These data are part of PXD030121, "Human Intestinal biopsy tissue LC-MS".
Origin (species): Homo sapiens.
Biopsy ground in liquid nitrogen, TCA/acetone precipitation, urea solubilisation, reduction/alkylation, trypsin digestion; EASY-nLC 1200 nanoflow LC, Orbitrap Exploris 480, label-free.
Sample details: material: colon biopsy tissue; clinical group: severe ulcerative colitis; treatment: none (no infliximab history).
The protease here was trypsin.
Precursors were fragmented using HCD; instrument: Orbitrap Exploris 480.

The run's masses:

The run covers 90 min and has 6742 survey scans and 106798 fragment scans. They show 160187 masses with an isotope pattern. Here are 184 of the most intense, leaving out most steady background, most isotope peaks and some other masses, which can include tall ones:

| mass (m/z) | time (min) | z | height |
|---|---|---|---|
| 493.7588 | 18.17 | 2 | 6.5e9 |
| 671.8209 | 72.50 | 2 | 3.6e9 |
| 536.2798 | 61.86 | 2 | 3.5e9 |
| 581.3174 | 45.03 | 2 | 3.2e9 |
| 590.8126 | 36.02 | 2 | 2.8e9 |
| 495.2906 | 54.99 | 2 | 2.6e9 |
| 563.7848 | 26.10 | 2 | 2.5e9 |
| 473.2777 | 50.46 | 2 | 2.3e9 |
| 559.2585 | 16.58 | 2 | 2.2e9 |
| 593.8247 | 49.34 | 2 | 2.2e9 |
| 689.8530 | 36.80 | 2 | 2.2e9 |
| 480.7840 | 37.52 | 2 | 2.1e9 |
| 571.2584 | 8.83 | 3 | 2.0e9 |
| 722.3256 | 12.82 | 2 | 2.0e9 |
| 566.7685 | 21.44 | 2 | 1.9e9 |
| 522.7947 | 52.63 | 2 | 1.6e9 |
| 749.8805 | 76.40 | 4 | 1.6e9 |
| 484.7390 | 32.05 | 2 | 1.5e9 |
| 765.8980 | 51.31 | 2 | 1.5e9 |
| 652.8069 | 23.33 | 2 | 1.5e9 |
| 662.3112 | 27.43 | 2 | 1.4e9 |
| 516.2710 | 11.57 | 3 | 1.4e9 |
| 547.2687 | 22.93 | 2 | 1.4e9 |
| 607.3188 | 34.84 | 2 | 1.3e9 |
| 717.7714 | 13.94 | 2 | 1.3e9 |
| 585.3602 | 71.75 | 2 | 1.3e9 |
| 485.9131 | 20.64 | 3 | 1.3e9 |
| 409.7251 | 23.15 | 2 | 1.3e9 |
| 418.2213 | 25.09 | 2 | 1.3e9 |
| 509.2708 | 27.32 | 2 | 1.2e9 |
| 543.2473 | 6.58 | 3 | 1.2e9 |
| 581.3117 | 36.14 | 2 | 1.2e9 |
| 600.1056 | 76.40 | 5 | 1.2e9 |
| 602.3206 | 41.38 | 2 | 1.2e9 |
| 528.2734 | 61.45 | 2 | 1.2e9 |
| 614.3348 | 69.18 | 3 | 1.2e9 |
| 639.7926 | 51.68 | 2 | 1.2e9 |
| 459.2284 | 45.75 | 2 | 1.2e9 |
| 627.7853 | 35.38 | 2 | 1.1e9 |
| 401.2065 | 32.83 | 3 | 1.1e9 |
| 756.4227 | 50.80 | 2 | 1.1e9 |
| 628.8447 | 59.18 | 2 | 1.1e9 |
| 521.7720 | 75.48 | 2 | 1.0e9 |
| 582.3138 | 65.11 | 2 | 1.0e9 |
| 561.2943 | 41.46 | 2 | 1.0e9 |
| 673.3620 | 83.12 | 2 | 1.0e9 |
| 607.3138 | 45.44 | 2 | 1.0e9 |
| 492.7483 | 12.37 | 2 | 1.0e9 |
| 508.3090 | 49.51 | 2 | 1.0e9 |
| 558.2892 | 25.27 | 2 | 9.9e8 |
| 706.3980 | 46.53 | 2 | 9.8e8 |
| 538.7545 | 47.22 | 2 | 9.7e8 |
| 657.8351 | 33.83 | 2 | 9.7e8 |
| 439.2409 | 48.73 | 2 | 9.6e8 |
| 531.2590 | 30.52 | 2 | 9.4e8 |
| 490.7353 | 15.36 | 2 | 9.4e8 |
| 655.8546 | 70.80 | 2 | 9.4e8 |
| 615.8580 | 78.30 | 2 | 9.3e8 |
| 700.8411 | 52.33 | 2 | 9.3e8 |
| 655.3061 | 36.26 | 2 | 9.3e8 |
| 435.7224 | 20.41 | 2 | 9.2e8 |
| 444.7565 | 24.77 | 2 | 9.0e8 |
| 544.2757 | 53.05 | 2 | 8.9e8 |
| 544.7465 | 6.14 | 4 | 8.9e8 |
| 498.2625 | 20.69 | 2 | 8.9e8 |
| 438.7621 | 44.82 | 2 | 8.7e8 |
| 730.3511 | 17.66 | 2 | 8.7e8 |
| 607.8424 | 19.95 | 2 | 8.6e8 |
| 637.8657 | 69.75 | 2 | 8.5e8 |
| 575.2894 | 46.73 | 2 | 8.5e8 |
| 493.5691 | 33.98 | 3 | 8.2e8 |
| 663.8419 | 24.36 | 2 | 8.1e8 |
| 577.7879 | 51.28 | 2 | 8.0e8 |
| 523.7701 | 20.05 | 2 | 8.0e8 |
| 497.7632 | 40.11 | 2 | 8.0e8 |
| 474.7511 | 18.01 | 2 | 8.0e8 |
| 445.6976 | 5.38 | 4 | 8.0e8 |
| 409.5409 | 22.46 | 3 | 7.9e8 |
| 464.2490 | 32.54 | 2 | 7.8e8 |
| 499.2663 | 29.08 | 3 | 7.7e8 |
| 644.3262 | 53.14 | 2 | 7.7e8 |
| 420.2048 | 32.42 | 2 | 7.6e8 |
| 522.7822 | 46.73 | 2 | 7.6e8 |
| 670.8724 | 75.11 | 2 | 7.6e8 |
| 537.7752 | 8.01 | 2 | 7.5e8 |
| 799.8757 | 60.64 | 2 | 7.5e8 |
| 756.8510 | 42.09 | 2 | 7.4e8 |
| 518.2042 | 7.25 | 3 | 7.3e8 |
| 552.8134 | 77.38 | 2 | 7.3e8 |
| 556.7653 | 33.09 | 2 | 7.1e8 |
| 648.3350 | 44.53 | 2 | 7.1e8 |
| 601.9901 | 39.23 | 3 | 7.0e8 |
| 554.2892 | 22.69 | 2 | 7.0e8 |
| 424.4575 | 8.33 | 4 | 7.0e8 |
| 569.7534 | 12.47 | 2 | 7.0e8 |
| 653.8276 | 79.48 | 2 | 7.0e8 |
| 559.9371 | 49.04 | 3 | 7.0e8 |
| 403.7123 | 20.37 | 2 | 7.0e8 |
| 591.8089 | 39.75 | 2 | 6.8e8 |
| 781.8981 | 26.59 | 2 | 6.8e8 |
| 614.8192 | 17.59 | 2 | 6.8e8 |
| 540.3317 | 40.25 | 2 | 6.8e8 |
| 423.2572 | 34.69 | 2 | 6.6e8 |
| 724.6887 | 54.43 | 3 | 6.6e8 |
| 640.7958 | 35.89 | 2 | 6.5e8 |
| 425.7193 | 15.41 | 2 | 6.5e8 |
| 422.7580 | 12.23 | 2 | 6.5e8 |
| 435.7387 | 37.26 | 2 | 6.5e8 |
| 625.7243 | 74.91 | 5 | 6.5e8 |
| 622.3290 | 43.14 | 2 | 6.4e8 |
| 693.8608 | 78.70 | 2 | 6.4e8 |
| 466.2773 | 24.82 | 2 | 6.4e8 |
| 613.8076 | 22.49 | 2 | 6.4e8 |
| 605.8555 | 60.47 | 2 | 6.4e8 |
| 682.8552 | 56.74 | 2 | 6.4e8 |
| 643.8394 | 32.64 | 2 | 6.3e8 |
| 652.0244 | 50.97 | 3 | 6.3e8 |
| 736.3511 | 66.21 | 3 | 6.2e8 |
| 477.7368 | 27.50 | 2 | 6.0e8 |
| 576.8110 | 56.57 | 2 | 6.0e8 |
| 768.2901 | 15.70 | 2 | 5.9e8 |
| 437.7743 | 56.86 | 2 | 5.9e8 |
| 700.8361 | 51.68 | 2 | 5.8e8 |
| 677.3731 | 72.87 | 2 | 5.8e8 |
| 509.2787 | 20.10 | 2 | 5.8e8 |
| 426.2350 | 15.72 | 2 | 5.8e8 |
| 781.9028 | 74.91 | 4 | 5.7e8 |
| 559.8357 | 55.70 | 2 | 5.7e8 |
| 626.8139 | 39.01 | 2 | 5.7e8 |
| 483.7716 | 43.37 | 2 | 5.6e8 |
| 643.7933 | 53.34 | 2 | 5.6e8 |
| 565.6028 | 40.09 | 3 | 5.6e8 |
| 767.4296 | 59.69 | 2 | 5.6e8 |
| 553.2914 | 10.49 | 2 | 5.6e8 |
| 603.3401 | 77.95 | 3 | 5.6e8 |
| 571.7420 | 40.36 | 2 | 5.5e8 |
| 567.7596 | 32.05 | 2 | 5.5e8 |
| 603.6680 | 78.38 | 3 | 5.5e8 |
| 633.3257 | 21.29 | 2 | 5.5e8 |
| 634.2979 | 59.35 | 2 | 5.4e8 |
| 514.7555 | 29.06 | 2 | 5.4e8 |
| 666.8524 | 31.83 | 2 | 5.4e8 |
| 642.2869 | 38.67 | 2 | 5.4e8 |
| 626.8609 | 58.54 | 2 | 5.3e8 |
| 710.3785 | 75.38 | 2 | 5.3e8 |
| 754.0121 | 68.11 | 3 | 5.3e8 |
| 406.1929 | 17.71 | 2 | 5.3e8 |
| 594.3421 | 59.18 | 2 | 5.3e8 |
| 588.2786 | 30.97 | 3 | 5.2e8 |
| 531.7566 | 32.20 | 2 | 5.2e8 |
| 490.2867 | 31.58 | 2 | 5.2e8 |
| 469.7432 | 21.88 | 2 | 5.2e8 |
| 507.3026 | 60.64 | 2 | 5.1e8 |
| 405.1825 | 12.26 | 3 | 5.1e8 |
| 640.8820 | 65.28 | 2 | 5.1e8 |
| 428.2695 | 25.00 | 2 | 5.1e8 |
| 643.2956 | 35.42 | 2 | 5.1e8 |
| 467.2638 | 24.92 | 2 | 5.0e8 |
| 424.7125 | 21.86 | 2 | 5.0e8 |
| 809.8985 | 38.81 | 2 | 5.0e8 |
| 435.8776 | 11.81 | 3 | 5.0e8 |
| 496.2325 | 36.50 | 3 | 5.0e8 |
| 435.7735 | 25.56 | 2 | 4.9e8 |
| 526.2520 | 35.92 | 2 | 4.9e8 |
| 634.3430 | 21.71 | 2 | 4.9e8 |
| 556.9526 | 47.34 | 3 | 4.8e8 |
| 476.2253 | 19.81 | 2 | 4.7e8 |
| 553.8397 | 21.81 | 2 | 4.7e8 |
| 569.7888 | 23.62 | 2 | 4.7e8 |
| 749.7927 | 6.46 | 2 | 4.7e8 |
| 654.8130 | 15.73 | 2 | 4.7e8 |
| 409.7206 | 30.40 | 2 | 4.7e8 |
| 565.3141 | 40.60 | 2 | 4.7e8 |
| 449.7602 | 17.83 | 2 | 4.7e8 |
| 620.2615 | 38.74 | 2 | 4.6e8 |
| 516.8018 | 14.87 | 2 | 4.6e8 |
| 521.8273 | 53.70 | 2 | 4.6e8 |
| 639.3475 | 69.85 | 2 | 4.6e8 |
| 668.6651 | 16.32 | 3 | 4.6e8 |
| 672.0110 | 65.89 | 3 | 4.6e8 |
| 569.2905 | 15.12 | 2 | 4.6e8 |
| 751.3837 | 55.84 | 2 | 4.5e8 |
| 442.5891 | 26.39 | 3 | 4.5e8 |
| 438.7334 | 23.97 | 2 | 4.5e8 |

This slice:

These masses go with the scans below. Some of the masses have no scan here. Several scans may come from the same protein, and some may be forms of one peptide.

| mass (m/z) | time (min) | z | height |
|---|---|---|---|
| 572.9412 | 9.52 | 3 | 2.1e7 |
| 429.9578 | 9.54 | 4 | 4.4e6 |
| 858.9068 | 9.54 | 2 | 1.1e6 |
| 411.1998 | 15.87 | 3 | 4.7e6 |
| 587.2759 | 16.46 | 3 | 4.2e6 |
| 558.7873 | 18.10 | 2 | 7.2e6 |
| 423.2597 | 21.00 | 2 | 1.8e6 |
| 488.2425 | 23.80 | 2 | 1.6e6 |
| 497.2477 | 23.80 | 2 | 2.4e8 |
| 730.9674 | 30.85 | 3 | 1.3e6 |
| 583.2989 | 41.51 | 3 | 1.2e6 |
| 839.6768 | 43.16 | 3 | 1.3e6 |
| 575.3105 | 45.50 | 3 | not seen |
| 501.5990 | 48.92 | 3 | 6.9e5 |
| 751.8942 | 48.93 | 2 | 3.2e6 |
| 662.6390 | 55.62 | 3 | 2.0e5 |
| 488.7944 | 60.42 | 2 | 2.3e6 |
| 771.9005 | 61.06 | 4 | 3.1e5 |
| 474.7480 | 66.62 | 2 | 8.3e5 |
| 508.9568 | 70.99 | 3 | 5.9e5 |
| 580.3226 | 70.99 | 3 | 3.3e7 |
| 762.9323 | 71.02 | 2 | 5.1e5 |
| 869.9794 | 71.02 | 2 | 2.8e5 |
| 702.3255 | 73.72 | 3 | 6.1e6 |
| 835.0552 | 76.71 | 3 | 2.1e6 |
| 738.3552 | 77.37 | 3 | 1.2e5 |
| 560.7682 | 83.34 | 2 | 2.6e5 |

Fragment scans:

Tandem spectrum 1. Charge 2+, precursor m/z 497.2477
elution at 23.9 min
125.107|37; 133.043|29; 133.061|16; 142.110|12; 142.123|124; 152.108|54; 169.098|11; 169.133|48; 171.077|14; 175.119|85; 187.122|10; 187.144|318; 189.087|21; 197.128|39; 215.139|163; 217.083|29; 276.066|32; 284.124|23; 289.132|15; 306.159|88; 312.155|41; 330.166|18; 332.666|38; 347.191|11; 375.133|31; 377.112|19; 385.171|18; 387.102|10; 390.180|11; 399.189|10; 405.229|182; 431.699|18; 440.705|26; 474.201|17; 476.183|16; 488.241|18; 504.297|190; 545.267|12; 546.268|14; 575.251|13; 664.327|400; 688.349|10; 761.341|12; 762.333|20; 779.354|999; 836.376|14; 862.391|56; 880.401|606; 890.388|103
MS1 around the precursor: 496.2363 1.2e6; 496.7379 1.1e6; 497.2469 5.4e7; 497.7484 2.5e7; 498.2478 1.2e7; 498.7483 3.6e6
Fragment annotation: 175.119 = y1, 306.159 = y2, 405.229 = y3, 504.297 = y4, 664.327 = y5, 332.666 = y5(2+), 779.354 = y6, 390.180 = y6(2+), 880.401 = y7, 440.705 = y7(2+), 215.139 = b2, 330.166 = b3, 289.132 = y2-NH3, 761.341 = y6-H2O, 762.333 = y6-NH3, 862.391 = y7-H2O, 431.699 = y7-H2O(2+), 197.128 = b2-H2O, 312.155 = b3-H2O, 187.144 = a2, 488.241 = p-H2O(2+), 189.087 = int(TD-CO), 217.083 = int(TD), 276.066 = int(DC(cam)), 375.133 = int(DC(cam)V), 377.112 = int(TDC(cam)), 474.201 = int(DC(cam)VV), 476.183 = int(TDC(cam)V), 133.043 = immonium C(cam)
Top candidate: LTDC(cam)VVMR, very strong

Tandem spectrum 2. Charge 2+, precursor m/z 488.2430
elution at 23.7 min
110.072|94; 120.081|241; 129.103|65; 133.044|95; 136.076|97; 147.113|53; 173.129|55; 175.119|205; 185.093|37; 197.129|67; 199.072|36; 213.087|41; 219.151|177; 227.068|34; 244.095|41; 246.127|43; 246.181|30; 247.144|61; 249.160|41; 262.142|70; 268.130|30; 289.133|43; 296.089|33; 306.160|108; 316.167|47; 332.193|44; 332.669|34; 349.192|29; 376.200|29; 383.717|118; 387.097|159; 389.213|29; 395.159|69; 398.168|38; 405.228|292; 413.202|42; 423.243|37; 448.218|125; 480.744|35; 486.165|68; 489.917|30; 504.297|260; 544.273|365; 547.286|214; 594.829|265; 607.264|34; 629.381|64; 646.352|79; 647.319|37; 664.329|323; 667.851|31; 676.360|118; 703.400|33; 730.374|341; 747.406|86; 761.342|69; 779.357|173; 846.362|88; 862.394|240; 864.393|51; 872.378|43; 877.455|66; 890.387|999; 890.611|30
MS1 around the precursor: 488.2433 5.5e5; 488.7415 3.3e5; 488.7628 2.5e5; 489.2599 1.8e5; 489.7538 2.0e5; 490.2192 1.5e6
Relative to scan 1, this peptide measures about 18.01 Da lighter. Shared peaks include scan 1's y1, y2, y3, y4, y5, y5(2+) and y6. Shifted by that mass: scan 1's b2 to 197.129, y7 to 862.394.
Fragment annotation: 175.119 = y1, 306.160 = y2, 405.228 = y3, 504.297 = y4, 664.329 = y5, 332.669 = y5(2+), 779.357 = y6, 862.394 = y7, 197.129 = b2, 289.133 = y2-NH3, 761.342 = y6-H2O, 133.044 = immonium C(cam)
Top candidate: LT(-h2o)DC(cam)VVMR, strong

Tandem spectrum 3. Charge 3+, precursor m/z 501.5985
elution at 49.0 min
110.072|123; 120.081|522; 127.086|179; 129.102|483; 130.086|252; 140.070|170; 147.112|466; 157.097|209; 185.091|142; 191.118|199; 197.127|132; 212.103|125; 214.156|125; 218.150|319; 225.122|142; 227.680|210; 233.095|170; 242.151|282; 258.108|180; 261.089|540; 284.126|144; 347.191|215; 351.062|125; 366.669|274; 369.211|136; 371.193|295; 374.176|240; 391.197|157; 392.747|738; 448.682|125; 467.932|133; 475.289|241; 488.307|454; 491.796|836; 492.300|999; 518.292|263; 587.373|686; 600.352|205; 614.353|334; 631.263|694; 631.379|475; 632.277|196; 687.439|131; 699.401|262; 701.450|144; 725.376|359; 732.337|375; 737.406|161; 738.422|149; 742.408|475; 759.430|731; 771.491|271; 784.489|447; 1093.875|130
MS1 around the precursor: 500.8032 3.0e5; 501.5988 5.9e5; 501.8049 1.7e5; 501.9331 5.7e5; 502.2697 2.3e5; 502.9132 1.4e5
Fragment annotation: 147.112 = y1, 218.150 = y2, 347.191 = y3, 518.292 = y4, 631.379 = y5, 759.430 = y6, 261.089 = b2, 374.176 = b3, 129.102 = y1-H2O, 130.086 = y1-NH3, 614.353 = y5-NH3, 742.408 = y6-NH3, 233.095 = a2, 371.193 = int(ELQ)
Top candidate: MELQEIQLK(carb)EAK, weak or MEIQEIQLK(carb)EAK, weak

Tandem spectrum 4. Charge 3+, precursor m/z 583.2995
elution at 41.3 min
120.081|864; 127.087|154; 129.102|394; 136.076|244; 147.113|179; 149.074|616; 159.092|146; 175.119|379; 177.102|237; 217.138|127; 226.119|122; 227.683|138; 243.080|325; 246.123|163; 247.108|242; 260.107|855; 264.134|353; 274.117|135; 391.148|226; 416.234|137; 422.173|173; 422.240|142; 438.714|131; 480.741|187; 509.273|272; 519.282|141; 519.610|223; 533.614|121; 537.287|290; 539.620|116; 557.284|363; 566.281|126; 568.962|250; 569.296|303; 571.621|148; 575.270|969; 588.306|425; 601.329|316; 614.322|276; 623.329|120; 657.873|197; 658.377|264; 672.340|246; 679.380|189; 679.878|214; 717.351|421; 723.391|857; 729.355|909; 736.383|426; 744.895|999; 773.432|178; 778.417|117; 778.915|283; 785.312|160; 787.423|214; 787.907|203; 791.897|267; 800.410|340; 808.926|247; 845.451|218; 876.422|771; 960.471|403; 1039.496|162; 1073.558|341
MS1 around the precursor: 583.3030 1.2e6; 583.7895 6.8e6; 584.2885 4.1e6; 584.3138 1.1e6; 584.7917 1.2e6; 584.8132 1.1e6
Fragment annotation: 175.119 = y1, 588.306 = y5, 717.351 = y6, 845.451 = y7, 960.471 = y8, 480.741 = y8(2+), 1073.558 = y9, 537.287 = y9(2+), 679.380 = y11(2+), 744.895 = y12(2+), 808.926 = y13(2+), 539.620 = y13(3+), 260.107 = b2, 391.148 = b3, 614.322 = y10-NH3(2+), 736.383 = y12-NH3(2+), 800.410 = y13-NH3(2+), 243.080 = b2-NH3, 416.234 = int(MLK(carb)), 679.878 = y11(2+) 13C
Top candidate: MQMLK(carb)LDKENAIDR, very weak or MQMLK(carb)LDKENALDR, very weak

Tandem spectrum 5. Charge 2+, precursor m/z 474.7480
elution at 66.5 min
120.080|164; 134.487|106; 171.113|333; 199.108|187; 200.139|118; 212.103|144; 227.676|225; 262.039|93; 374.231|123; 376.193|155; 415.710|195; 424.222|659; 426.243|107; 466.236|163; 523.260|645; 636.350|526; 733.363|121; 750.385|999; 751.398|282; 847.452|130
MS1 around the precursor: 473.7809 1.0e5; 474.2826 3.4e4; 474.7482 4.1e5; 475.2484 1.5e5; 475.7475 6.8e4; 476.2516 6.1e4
Fragment annotation: 376.193 = y3, 523.260 = y4, 636.350 = y5, 750.385 = y6, 847.452 = y7, 424.222 = y7(2+), 199.108 = b2, 426.243 = b4, 733.363 = y6-NH3, 415.710 = y7-NH3(2+), 171.113 = a2, 466.236 = p-NH3(2+), 212.103 = int(PN), 120.080 = immonium F
Top candidate: TPNIFNSR, very strong

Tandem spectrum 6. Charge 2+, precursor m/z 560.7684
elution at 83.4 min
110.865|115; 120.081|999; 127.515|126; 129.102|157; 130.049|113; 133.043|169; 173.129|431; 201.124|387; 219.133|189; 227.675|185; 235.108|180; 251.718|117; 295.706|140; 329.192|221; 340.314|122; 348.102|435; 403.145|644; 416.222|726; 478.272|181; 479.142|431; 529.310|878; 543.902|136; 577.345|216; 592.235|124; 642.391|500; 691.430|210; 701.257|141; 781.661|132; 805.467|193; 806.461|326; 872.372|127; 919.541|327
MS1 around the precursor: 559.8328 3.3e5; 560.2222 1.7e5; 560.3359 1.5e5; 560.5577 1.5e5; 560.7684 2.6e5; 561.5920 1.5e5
Fragment annotation: 329.192 = y3, 416.222 = y4, 529.310 = y5, 642.391 = y6, 348.102 = b3, 479.142 = b4, 592.235 = b5, 173.129 = int(LS-CO), 201.124 = int(LS), 120.081 = immonium F
Top candidate: C(pyrocam)FGMLLSPGR, moderate

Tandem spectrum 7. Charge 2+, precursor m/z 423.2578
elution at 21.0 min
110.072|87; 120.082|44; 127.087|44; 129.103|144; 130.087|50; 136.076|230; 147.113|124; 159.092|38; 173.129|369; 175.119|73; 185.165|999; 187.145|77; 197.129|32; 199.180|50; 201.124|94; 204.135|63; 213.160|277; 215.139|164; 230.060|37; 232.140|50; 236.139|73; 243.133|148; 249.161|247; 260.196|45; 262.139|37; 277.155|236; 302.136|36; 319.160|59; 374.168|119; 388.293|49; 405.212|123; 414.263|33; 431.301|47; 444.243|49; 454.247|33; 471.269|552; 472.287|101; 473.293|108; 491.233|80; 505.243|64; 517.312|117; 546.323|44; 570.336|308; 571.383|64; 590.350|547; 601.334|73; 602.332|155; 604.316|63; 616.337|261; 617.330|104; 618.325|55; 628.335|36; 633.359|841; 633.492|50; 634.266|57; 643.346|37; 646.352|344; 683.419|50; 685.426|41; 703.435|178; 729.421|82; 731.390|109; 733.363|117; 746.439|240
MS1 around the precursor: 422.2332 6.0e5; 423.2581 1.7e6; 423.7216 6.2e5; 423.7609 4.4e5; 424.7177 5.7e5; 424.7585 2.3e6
Fragment annotation: 147.113 = y1, 260.196 = y2, 431.301 = y3, 546.323 = y4, 633.359 = y5, 746.439 = y6, 213.160 = b2, 129.103 = y1-H2O, 130.087 = y1-NH3, 414.263 = y3-NH3, 616.337 = y5-NH3, 729.421 = y6-NH3, 185.165 = a2, 374.168 = int(SDK(carb))
Top candidate: VLSDK(carb)LK, strong

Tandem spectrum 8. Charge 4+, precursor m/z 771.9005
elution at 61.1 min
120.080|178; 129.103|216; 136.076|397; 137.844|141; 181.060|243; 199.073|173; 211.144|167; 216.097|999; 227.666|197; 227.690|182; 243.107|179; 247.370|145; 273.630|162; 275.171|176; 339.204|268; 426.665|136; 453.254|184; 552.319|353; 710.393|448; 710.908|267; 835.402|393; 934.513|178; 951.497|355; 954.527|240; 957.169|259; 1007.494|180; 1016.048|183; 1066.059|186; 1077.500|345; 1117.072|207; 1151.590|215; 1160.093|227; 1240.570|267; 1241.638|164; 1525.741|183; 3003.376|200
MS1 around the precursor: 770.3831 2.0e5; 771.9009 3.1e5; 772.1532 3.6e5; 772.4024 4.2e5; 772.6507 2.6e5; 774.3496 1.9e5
Fragment annotation: 275.171 = y2, 835.402 = y7, 1077.500 = y9, 1240.570 = y10, 957.169 = y25(3+), 216.097 = b2, 129.103 = y1-H2O, 1007.494 = y17-NH3(2+), 199.073 = b2-NH3, 1117.072 = b20-NH3(2+), 339.204 = int(QPL), 136.076 = immonium Y
Top candidate: SQPLQNVSTVLQKPNPLYNQNTDMVQK, weak

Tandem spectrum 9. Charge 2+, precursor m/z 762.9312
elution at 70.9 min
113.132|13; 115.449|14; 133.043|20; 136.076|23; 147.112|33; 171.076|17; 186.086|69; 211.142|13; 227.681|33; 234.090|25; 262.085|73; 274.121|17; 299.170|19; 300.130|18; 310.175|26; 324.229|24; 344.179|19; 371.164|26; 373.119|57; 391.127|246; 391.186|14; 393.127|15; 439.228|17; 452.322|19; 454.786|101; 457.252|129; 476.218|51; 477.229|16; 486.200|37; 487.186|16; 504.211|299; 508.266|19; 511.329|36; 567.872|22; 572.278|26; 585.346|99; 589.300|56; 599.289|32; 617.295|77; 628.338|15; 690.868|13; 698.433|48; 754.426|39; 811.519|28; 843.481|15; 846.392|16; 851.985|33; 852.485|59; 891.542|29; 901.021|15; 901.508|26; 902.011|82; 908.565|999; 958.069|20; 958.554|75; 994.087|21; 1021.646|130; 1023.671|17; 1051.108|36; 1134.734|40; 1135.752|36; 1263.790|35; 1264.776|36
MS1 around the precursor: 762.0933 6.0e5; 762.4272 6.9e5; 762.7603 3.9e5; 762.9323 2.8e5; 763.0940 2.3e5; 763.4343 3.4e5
Fragment annotation: 457.252 = y4, 585.346 = y5, 698.433 = y6, 811.519 = y7, 908.565 = y8, 454.786 = y8(2+), 1021.646 = y9, 511.329 = y9(2+), 1134.734 = y10, 567.872 = y10(2+), 262.085 = b2, 391.127 = b3, 504.211 = b4, 617.295 = b5, 891.542 = y8-NH3, 373.119 = b3-H2O, 486.200 = b4-H2O, 599.289 = b5-H2O, 133.043 = a1, 234.090 = a2, 476.218 = a4, 589.300 = a5, 186.086 = int(QG), 211.142 = int(LP), 324.229 = int(LLP), 344.179 = int(TEL), 452.322 = int(PLIK)
Top candidate: C(cam)TELLPLIKPQGR, very strong

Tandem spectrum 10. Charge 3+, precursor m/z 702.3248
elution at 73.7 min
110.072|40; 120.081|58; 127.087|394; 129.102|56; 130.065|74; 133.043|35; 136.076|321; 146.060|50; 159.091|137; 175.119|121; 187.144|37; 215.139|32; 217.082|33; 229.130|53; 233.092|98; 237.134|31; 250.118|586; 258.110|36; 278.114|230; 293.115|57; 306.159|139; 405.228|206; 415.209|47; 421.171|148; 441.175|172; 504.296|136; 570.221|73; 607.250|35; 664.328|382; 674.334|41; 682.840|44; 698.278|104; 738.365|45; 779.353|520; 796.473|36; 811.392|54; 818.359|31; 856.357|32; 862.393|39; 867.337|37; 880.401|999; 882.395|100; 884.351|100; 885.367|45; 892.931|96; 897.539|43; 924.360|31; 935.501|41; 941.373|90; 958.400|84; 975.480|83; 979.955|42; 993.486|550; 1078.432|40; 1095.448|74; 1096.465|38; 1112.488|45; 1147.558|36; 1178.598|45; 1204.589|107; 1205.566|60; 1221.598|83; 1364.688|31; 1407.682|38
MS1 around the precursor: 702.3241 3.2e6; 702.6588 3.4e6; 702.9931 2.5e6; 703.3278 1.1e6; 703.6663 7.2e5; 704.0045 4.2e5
Relative to scan 1, this peptide measures about 1111.47 Da heavier. Shared peaks include scan 1's y1, y2, y3, y4, y5, y6 and y7.
Fragment annotation: 175.119 = y1, 306.159 = y2, 405.228 = y3, 504.296 = y4, 664.328 = y5, 779.353 = y6, 880.401 = y7, 993.486 = y8, 1221.598 = y10, 1407.682 = y11, 278.114 = b2, 441.175 = b3, 570.221 = b4, 698.278 = b5, 884.351 = b6, 941.373 = b7, 1112.488 = b8, 862.393 = y7-H2O, 975.480 = y8-H2O, 1147.558 = y9-NH3, 1204.589 = y10-NH3, 867.337 = b6-NH3, 924.360 = b7-NH3, 1095.448 = b8-NH3, 250.118 = a2, 856.357 = a6, 187.144 = int(LT-CO), 215.139 = int(LT), 217.082 = int(TD), 229.130 = int(GK(carb)), 258.110 = int(EQ), 293.115 = int(YE), 415.209 = int(WGK(carb)), 421.171 = int(YEQ), 607.250 = int(YEQW), 133.043 = immonium C(cam), 136.076 = immonium Y, 159.091 = immonium W
Top candidate: NYYEQWGK(carb)LTDC(cam)VVMR, strong

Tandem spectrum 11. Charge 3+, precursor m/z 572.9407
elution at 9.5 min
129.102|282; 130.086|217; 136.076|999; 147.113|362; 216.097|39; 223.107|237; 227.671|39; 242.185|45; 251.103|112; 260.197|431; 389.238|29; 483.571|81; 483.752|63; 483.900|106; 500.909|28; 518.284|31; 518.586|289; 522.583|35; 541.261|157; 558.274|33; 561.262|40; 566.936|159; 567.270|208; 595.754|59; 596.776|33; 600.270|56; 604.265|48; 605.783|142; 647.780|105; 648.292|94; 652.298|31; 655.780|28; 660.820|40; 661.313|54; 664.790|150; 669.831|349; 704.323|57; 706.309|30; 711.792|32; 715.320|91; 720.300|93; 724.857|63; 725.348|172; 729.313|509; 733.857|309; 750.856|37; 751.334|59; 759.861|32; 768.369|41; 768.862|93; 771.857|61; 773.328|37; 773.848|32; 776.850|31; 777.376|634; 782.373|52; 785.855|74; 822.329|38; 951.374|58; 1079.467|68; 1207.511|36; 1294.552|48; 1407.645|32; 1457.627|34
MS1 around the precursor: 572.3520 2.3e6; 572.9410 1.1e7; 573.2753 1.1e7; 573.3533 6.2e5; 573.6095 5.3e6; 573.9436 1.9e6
Fragment annotation: 147.113 = y1, 260.197 = y2, 389.238 = y3, 518.284 = y4, 483.752 = y7(2+), 541.261 = y8(2+), 605.783 = y9(2+), 669.831 = y10(2+), 733.857 = y11(2+), 777.376 = y12(2+), 518.586 = y12(3+), 251.103 = b2, 600.270 = b9(2+), 664.790 = b10(2+), 1457.627 = b11, 729.313 = b11(2+), 785.855 = b12(2+), 129.102 = y1-H2O, 130.086 = y1-NH3, 242.185 = y2-H2O, 596.776 = y9-H2O(2+), 660.820 = y10-H2O(2+), 661.313 = y10-NH3(2+), 724.857 = y11-H2O(2+), 725.348 = y11-NH3(2+), 768.369 = y12-H2O(2+), 768.862 = y12-NH3(2+), 655.780 = b10-H2O(2+), 776.850 = b12-H2O(2+), 223.107 = a2, 566.936 = p-H2O(3+), 567.270 = p-NH3(3+), 216.097 = int(SQ), 136.076 = immonium Y
Top candidate: YSQKEDRYEEEIK, very strong

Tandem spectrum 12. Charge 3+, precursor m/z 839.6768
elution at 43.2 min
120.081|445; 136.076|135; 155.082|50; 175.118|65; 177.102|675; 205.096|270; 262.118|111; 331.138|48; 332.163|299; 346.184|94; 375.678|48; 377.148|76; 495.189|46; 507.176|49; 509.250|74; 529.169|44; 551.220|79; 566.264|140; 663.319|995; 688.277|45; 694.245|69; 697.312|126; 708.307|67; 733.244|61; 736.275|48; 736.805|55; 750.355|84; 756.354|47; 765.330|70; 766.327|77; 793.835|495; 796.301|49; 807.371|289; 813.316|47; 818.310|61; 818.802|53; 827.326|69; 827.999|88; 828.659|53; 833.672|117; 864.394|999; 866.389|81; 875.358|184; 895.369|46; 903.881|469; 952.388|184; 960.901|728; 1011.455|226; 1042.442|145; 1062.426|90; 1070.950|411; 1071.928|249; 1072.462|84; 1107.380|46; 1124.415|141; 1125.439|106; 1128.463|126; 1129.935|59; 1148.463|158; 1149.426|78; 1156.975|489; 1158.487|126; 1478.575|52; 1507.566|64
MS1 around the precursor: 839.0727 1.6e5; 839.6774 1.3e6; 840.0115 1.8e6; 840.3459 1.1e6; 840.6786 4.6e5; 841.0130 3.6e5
Fragment annotation: none made
Top candidate: unidentified

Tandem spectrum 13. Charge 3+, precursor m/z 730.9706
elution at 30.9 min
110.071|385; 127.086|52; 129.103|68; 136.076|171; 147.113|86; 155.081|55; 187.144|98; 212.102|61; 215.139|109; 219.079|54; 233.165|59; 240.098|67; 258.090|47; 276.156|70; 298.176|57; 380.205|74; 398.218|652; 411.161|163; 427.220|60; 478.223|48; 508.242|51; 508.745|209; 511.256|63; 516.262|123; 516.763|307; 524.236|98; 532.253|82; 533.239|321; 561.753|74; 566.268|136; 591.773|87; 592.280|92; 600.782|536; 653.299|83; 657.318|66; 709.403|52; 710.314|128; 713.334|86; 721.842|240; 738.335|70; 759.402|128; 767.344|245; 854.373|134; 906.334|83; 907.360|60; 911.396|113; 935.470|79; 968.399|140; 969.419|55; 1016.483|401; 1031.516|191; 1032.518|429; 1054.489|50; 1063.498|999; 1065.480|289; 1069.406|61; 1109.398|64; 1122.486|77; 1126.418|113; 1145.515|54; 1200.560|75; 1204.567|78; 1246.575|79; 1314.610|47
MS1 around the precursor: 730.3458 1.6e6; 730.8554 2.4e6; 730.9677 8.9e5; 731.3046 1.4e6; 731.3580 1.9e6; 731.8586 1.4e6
Fragment annotation: 566.268 = y6, 653.299 = y7, 710.314 = y8, 767.344 = y9, 854.373 = y10, 911.396 = y11, 968.399 = y12, 1065.480 = y13, 533.239 = y13(2+), 1122.486 = y14, 561.753 = y14(2+), 906.334 = b10, 1069.406 = b11, 1126.418 = b12, 524.236 = y13-H2O(2+), 1109.398 = b12-NH3, 212.102 = int(GGP), 136.076 = immonium Y
Top candidate: NMGGPYGGGN(deam)YGPGGSGGSGGYGGR, weak or N(deam)MGGPYGGGNYGPGGSGGSGGYGGR, weak

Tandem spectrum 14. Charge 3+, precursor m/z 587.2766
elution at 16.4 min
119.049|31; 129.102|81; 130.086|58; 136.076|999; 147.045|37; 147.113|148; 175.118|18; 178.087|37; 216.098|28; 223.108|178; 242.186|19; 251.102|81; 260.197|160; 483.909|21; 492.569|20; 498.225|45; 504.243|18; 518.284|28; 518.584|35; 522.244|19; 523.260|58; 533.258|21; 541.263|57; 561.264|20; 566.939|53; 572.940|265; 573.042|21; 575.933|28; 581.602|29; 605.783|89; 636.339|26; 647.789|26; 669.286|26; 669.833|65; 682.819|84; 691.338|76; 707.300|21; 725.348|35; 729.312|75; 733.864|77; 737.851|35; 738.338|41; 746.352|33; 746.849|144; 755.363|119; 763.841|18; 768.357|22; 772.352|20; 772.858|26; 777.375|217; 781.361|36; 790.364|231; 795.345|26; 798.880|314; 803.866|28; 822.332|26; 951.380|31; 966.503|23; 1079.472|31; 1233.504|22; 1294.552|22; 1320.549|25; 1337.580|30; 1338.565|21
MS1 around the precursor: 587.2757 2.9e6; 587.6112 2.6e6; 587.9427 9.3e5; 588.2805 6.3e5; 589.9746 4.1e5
Relative to scan 11, this peptide measures about 43.01 Da heavier. Recurring here: scan 11's b2, y1, y2, y4, y8(2+) and y9(2+). Moved by the same mass, divided by the ion's charge: scan 11's y10(2+) to 691.338, y11(2+) to 755.363, y12(2+) to 798.880.
Fragment annotation: 147.113 = y1, 260.197 = y2, 518.284 = y4, 541.263 = y8(2+), 605.783 = y9(2+), 691.338 = y10(2+), 755.363 = y11(2+), 798.880 = y12(2+), 251.102 = b2, 129.102 = y1-H2O, 130.086 = y1-NH3, 242.186 = y2-H2O, 682.819 = y10-NH3(2+), 746.352 = y11-H2O(2+), 746.849 = y11-NH3(2+), 790.364 = y12-NH3(2+), 223.108 = a2, 581.602 = p-NH3(3+), 216.098 = int(SQ), 136.076 = immonium Y
Top candidate: YSQK(carb)EDRYEEEIK, strong

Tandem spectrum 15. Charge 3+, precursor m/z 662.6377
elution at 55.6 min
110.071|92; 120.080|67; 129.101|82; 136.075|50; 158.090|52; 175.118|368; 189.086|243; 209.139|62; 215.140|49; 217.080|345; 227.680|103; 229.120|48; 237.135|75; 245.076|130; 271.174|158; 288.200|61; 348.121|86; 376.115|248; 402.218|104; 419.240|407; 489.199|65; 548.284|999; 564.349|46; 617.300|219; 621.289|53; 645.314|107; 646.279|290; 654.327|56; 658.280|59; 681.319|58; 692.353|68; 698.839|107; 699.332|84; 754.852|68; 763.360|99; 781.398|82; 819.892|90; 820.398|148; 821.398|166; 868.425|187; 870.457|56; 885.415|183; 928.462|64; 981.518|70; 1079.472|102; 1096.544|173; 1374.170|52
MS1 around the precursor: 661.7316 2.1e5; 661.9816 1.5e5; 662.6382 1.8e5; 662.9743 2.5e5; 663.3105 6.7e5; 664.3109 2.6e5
Fragment annotation: 175.118 = y1, 288.200 = y2, 564.349 = y4, 781.398 = y6, 868.425 = y7, 981.518 = y8, 1096.544 = y9, 617.300 = y10(2+), 698.839 = y11(2+), 763.360 = y12(2+), 819.892 = y13(2+), 885.415 = y14(2+), 217.080 = b2, 348.121 = b3, 158.090 = y1-NH3, 271.174 = y2-NH3, 754.852 = y12-NH3(2+), 189.086 = a2, 110.071 = immonium H, 136.075 = immonium Y, 820.398 = y13(2+) 13C
Top candidate: SEMIEYHDISGC(cam)YILR, very strong

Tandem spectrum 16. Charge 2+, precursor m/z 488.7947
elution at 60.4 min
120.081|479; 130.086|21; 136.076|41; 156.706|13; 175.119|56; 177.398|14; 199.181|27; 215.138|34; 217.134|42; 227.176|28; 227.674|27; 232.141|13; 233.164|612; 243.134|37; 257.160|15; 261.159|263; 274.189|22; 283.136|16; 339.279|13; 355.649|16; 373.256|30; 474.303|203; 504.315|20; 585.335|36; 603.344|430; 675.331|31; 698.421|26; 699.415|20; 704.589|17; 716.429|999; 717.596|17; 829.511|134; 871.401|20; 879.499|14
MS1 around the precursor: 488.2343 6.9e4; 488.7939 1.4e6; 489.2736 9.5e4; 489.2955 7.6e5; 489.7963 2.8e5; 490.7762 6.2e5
Fragment annotation: 175.119 = y1, 274.189 = y2, 373.256 = y3, 474.303 = y4, 603.344 = y5, 716.429 = y6, 829.511 = y7, 261.159 = b2, 257.160 = y2-NH3, 585.335 = y5-H2O, 698.421 = y6-H2O, 233.164 = a2, 199.181 = int(LL-CO), 215.138 = int(LE-CO), 227.176 = int(LL), 243.134 = int(LE), 120.081 = immonium F
Top candidate: FLLETVVR, very strong

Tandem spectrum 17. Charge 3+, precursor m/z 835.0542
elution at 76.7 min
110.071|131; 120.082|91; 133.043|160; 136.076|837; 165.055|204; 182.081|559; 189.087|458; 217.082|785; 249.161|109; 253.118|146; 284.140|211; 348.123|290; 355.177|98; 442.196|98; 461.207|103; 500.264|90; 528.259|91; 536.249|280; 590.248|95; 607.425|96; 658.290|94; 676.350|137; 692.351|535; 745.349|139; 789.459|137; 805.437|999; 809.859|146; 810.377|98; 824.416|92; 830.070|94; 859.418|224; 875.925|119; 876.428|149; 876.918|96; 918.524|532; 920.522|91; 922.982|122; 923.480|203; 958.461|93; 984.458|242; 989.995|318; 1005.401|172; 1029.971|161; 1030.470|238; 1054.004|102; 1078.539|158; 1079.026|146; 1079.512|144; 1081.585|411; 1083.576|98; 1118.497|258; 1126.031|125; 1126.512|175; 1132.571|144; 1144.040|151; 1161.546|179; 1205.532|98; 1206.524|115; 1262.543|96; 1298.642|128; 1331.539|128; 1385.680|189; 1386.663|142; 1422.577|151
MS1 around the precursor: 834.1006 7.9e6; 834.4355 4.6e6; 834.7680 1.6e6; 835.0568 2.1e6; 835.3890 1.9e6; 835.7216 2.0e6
Against scan 15, the neutral mass is about 517.25 Da heavier. Recurring here: scan 15's b2 and b3. Shifted by that mass: scan 15's y1 to 692.351 (y5 here), y2 to 805.437 (y6 here), y4 to 1081.585 (y8 here), y6 to 1298.642 (y10 here), y7 to 1385.680 (y11 here).
Fragment annotation: 182.081 = y1, 253.118 = y2, 536.249 = y4, 692.351 = y5, 805.437 = y6, 918.524 = y7, 1081.585 = y8, 1298.642 = y10, 1385.680 = y11, 875.925 = y14(2+), 1144.040 = y18(2+), 217.082 = b2, 348.123 = b3, 461.207 = b4, 590.248 = b5, 1005.401 = b8, 1118.497 = b9, 1205.532 = b10, 1262.543 = b11, 1422.577 = b12, 984.458 = b16(2+), 1126.031 = b18(2+), 1161.546 = b19(2+), 189.087 = a2, 284.140 = int(PW), 355.177 = int(PWA), 110.071 = immonium H, 133.043 = immonium C(cam), 136.076 = immonium Y, 876.428 = y14(2+) 13C
Top candidate: SEMIEYHDISGC(cam)YILRPWAY, very strong

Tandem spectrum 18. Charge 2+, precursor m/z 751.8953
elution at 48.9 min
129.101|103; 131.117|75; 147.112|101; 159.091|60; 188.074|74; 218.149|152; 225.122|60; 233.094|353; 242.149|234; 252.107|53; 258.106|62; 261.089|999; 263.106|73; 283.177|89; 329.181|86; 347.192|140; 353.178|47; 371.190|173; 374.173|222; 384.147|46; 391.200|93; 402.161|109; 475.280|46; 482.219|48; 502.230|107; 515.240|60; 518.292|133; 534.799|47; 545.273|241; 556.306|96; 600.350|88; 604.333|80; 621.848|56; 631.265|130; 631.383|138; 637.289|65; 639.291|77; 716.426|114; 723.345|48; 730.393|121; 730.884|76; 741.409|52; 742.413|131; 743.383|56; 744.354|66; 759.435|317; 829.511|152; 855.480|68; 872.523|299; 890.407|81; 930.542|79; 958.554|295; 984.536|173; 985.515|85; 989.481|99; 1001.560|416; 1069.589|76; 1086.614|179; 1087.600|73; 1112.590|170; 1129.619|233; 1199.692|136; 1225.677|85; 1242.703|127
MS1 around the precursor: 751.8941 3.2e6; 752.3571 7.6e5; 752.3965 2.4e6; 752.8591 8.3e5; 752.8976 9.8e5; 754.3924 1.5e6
Fragment annotation: 147.112 = y1, 218.149 = y2, 347.192 = y3, 518.292 = y4, 631.383 = y5, 759.435 = y6, 872.523 = y7, 1001.560 = y8, 1129.619 = y9, 1242.703 = y10, 621.848 = y10(2+), 261.089 = b2, 374.173 = b3, 502.230 = b4, 631.265 = b5, 744.354 = b6, 129.101 = y1-H2O, 329.181 = y3-H2O, 742.413 = y6-NH3, 855.480 = y7-NH3, 984.536 = y8-NH3, 1112.590 = y9-NH3, 556.306 = y9-H2O(2+), 1225.677 = y10-NH3, 233.094 = a2, 743.383 = p-NH3(2+), 242.149 = int(LQ), 258.106 = int(QE), 353.178 = int(ELQ-H2O), 371.190 = int(ELQ)
Top candidate: MELQEIQLK(carb)EAK, weak or MEIQEIQLK(carb)EAK, weak

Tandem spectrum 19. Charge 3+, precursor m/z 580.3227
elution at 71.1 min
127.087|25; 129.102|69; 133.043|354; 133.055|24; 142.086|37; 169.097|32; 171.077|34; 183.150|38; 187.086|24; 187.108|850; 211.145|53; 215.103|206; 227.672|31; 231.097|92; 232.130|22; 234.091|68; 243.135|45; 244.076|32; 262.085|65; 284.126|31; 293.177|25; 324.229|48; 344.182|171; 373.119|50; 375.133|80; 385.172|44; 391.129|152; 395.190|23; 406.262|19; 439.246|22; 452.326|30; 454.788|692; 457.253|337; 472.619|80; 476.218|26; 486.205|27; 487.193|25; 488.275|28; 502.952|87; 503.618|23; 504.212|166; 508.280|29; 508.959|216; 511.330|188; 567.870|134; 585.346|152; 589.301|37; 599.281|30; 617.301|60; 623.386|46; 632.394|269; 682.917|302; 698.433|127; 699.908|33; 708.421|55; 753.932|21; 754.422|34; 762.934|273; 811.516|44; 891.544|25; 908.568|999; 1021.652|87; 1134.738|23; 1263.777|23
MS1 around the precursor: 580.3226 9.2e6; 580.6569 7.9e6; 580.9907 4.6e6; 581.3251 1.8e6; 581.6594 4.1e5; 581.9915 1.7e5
Compared with scan 9, this peptide measures about 214.10 Da heavier. Recurring here: scan 9's y6, y7, y8, y8(2+), y9, y9(2+), y10 and y10(2+).
Fragment annotation: 457.253 = y4, 585.346 = y5, 293.177 = y5(2+), 698.433 = y6, 811.516 = y7, 406.262 = y7(2+), 908.568 = y8, 454.788 = y8(2+), 1021.652 = y9, 511.330 = y9(2+), 1134.738 = y10, 567.870 = y10(2+), 1263.777 = y11, 632.394 = y11(2+), 682.917 = y12(2+), 762.934 = y13(2+), 508.959 = y13(3+), 215.103 = b2, 375.133 = b3, 754.422 = b13(2+), 891.544 = y8-NH3, 623.386 = y11-H2O(2+), 753.932 = y13-H2O(2+), 187.108 = a2, 183.150 = int(LP-CO), 211.145 = int(LP), 231.097 = int(TE), 234.091 = int(C(cam)T-CO), 243.135 = int(EL), 244.076 = int(C(cam)T-H2O), 262.085 = int(C(cam)T), 324.229 = int(LLP), 344.182 = int(TEL), 373.119 = int(C(cam)TE-H2O), 391.129 = int(C(cam)TE), 452.326 = int(PLIK), 504.212 = int(C(cam)TEL), 133.043 = immonium C(cam)
Top candidate: DVC(cam)TELLPLIKPQGR, very strong

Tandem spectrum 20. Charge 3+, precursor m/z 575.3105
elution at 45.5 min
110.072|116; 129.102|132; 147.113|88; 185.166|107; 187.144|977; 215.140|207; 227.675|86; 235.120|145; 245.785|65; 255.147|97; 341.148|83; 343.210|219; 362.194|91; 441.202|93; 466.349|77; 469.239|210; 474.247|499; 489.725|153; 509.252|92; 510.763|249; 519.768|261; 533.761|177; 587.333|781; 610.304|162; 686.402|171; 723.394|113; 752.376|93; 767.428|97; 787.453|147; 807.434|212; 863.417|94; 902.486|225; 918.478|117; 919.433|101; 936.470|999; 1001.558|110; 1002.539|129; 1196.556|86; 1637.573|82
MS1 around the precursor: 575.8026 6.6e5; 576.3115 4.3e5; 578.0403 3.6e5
Fragment annotation: 343.210 = y3, 474.247 = y4, 587.333 = y5, 686.402 = y6, 787.453 = y7, 902.486 = y8, 1001.558 = y9, 509.252 = b4, 610.304 = b5, 362.194 = b6(2+), 469.239 = b8(2+), 519.768 = b9(2+), 255.147 = y2-NH3, 510.763 = b9-H2O(2+), 187.144 = int(TI-CO), 215.140 = int(TI), 110.072 = immonium H
Top candidate: KQDHTIVDTVLMAPR, very strong

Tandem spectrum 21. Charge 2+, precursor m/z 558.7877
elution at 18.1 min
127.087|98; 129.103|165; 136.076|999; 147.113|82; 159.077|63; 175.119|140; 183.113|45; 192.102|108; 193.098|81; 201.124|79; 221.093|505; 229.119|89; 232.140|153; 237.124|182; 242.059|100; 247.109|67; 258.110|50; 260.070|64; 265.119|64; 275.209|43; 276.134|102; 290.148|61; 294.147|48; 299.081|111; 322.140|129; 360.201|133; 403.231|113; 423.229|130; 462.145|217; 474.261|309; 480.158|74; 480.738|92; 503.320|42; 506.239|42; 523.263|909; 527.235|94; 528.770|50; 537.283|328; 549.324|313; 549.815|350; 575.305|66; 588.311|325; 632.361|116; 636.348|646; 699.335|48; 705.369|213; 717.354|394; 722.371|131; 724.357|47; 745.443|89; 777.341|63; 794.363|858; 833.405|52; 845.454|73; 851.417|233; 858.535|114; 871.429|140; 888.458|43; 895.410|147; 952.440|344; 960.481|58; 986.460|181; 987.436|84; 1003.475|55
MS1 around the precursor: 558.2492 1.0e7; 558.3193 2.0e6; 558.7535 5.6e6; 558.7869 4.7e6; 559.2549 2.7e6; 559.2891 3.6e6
Fragment annotation: 175.119 = y1, 290.148 = y2, 403.231 = y3, 588.311 = y5, 717.354 = y6, 888.458 = y7, 1003.475 = y8, 229.119 = b2, 871.429 = y7-NH3, 986.460 = y8-NH3, 201.124 = a2
Top candidate: LDK(carb)ENAIDR, weak or LDK(carb)ENALDR, weak or (carb)-LDKENAIDR, very weak

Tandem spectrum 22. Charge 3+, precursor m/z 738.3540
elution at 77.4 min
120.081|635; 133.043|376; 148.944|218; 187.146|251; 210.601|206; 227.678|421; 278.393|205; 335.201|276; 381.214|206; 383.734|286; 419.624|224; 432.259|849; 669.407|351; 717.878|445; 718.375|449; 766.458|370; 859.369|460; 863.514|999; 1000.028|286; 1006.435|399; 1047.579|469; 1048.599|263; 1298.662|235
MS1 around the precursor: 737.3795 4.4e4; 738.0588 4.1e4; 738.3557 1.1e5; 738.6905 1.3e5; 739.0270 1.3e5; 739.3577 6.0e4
Fragment annotation: 669.407 = y6, 335.201 = y6(2+), 766.458 = y7, 383.734 = y7(2+), 863.514 = y8, 432.259 = y8(2+), 1047.579 = y10, 859.369 = b7, 1006.435 = b8, 120.081 = immonium F, 133.043 = immonium C(cam)
Top candidate: MPVC(cam)EEIFC(cam)PSPPPILNGR, strong

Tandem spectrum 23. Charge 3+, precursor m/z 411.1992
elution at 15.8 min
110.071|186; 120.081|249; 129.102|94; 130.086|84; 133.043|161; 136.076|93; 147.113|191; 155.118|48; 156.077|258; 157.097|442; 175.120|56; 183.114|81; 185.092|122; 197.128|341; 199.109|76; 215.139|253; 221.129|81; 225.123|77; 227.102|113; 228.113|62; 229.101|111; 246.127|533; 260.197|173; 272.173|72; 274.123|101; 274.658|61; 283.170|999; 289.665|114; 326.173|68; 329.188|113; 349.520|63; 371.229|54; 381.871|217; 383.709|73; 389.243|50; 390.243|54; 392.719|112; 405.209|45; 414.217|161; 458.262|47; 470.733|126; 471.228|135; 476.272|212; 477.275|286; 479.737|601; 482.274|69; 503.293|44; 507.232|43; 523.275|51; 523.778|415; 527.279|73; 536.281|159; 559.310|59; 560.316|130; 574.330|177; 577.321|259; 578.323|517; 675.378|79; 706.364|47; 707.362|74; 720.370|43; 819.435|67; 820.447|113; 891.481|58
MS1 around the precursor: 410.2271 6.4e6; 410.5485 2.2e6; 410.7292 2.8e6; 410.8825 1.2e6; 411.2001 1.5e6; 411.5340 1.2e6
Fragment annotation: 175.120 = y1, 272.173 = y2, 283.170 = y4(2+), 414.217 = y6(2+), 479.737 = y7(2+), 536.281 = y8(2+), 274.123 = b2, 274.658 = y4-NH3(2+), 405.209 = y6-H2O(2+), 470.733 = y7-H2O(2+), 471.228 = y7-NH3(2+), 527.279 = y8-H2O(2+), 133.043 = a1, 246.127 = a2, 507.232 = int(LMFD), 110.071 = immonium H, 120.081 = immonium F
Top candidate: C(cam)LMFDHRPR, very strong

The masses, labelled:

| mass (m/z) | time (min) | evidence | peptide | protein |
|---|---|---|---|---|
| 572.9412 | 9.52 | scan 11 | YSQKEDRYEEEIK | TPM1 |
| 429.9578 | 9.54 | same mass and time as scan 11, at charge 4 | YSQKEDRYEEEIK | TPM1 |
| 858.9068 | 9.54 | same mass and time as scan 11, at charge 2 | YSQKEDRYEEEIK | TPM1 |
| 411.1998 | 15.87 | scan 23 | C(cam)LMFDHRPR | TARS1 |
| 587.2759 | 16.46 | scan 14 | YSQK(carb)EDRYEEEIK | TPM1 |
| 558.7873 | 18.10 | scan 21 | LDK(carb)ENAIDR (site uncertain) | TPM1 (or a close relative) |
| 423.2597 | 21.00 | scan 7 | VLSDK(carb)LK | TPM1 |
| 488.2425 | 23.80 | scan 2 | LT(-h2o)DC(cam)VVMR | HNRNPA2B1 (or a close relative) |
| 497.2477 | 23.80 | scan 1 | LTDC(cam)VVMR | HNRNPA2B1 (or a close relative) |
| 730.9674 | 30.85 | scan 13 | NMGGPYGGGN(deam)YGPGGSGGSGGYGGR (only a guess) | HNRNPA2B1, if the peptide is right |
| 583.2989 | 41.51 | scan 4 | MQMLK(carb)LDKENAIDR (only a guess) | TPM1 (or a close relative), if the peptide is right |
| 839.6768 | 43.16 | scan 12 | not assigned | - |
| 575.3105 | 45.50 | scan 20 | KQDHTIVDTVLMAPR | ITGB4 |
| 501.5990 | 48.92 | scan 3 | MELQEIQLK(carb)EAK (I or L uncertain) | TPM1 (or a close relative) |
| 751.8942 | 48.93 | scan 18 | MELQEIQLK(carb)EAK (I or L uncertain) | TPM1 (or a close relative) |
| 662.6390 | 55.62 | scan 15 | SEMIEYHDISGC(cam)YILR | EPRS1 |
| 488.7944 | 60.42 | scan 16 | FLLETVVR | RABGAP1L |
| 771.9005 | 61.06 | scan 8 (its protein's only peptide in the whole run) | SQPLQNVSTVLQKPNPLYNQNTDMVQK (uncertain) | CLINT1, if the peptide is right (rests on one peptide) |
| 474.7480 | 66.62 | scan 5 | TPNIFNSR | TARS1 |
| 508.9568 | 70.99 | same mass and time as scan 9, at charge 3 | C(cam)TELLPLIKPQGR | CBR1 |
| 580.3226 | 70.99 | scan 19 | DVC(cam)TELLPLIKPQGR | CBR1 |
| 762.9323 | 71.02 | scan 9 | C(cam)TELLPLIKPQGR | CBR1 |
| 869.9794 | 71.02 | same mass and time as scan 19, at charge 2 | DVC(cam)TELLPLIKPQGR | CBR1 |
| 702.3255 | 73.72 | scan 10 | NYYEQWGK(carb)LTDC(cam)VVMR | HNRNPA2B1 |
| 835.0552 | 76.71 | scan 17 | SEMIEYHDISGC(cam)YILRPWAY | EPRS1 |
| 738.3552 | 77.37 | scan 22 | MPVC(cam)EEIFC(cam)PSPPPILNGR | CR2 |
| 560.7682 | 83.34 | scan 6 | C(pyrocam)FGMLLSPGR (uncertain) | RABGAP1L, if the peptide is right |

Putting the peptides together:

- Scans 1, 2 and 10: 2 peptides of Heterogeneous nuclear ribonucleoproteins A2/B1 (HNRNPA2B1, P22626). These scans cover residues 39-54 of its 353 residues. 1 of the peptides could also come from a close relative. Scan 13 may belong here too.
- Scans 3, 7, 11, 14, 18 and 21: 4 peptides of Tropomyosin alpha-1 chain (TPM1, P09493). These scans cover residues 13-21, 141-152 and 214-233 of its 284 residues. 2 of the peptides could also come from a close relative. Scan 4 may belong here too.
- Scans 5 and 23: 2 peptides of Threonine--tRNA ligase 1, cytoplasmic (TARS1, P26639). These scans cover residues 374-381 and 417-425 of its 723 residues.
- Scans 9 and 19: 2 peptides of Carbonyl reductase [NADPH] 1 (CBR1, P16152). These scans cover residues 120-134 of its 277 residues.
- Scans 15 and 17: 2 peptides of Bifunctional glutamate/proline--tRNA ligase (EPRS1, P07814). These scans cover residues 1035-1054 of its 1512 residues.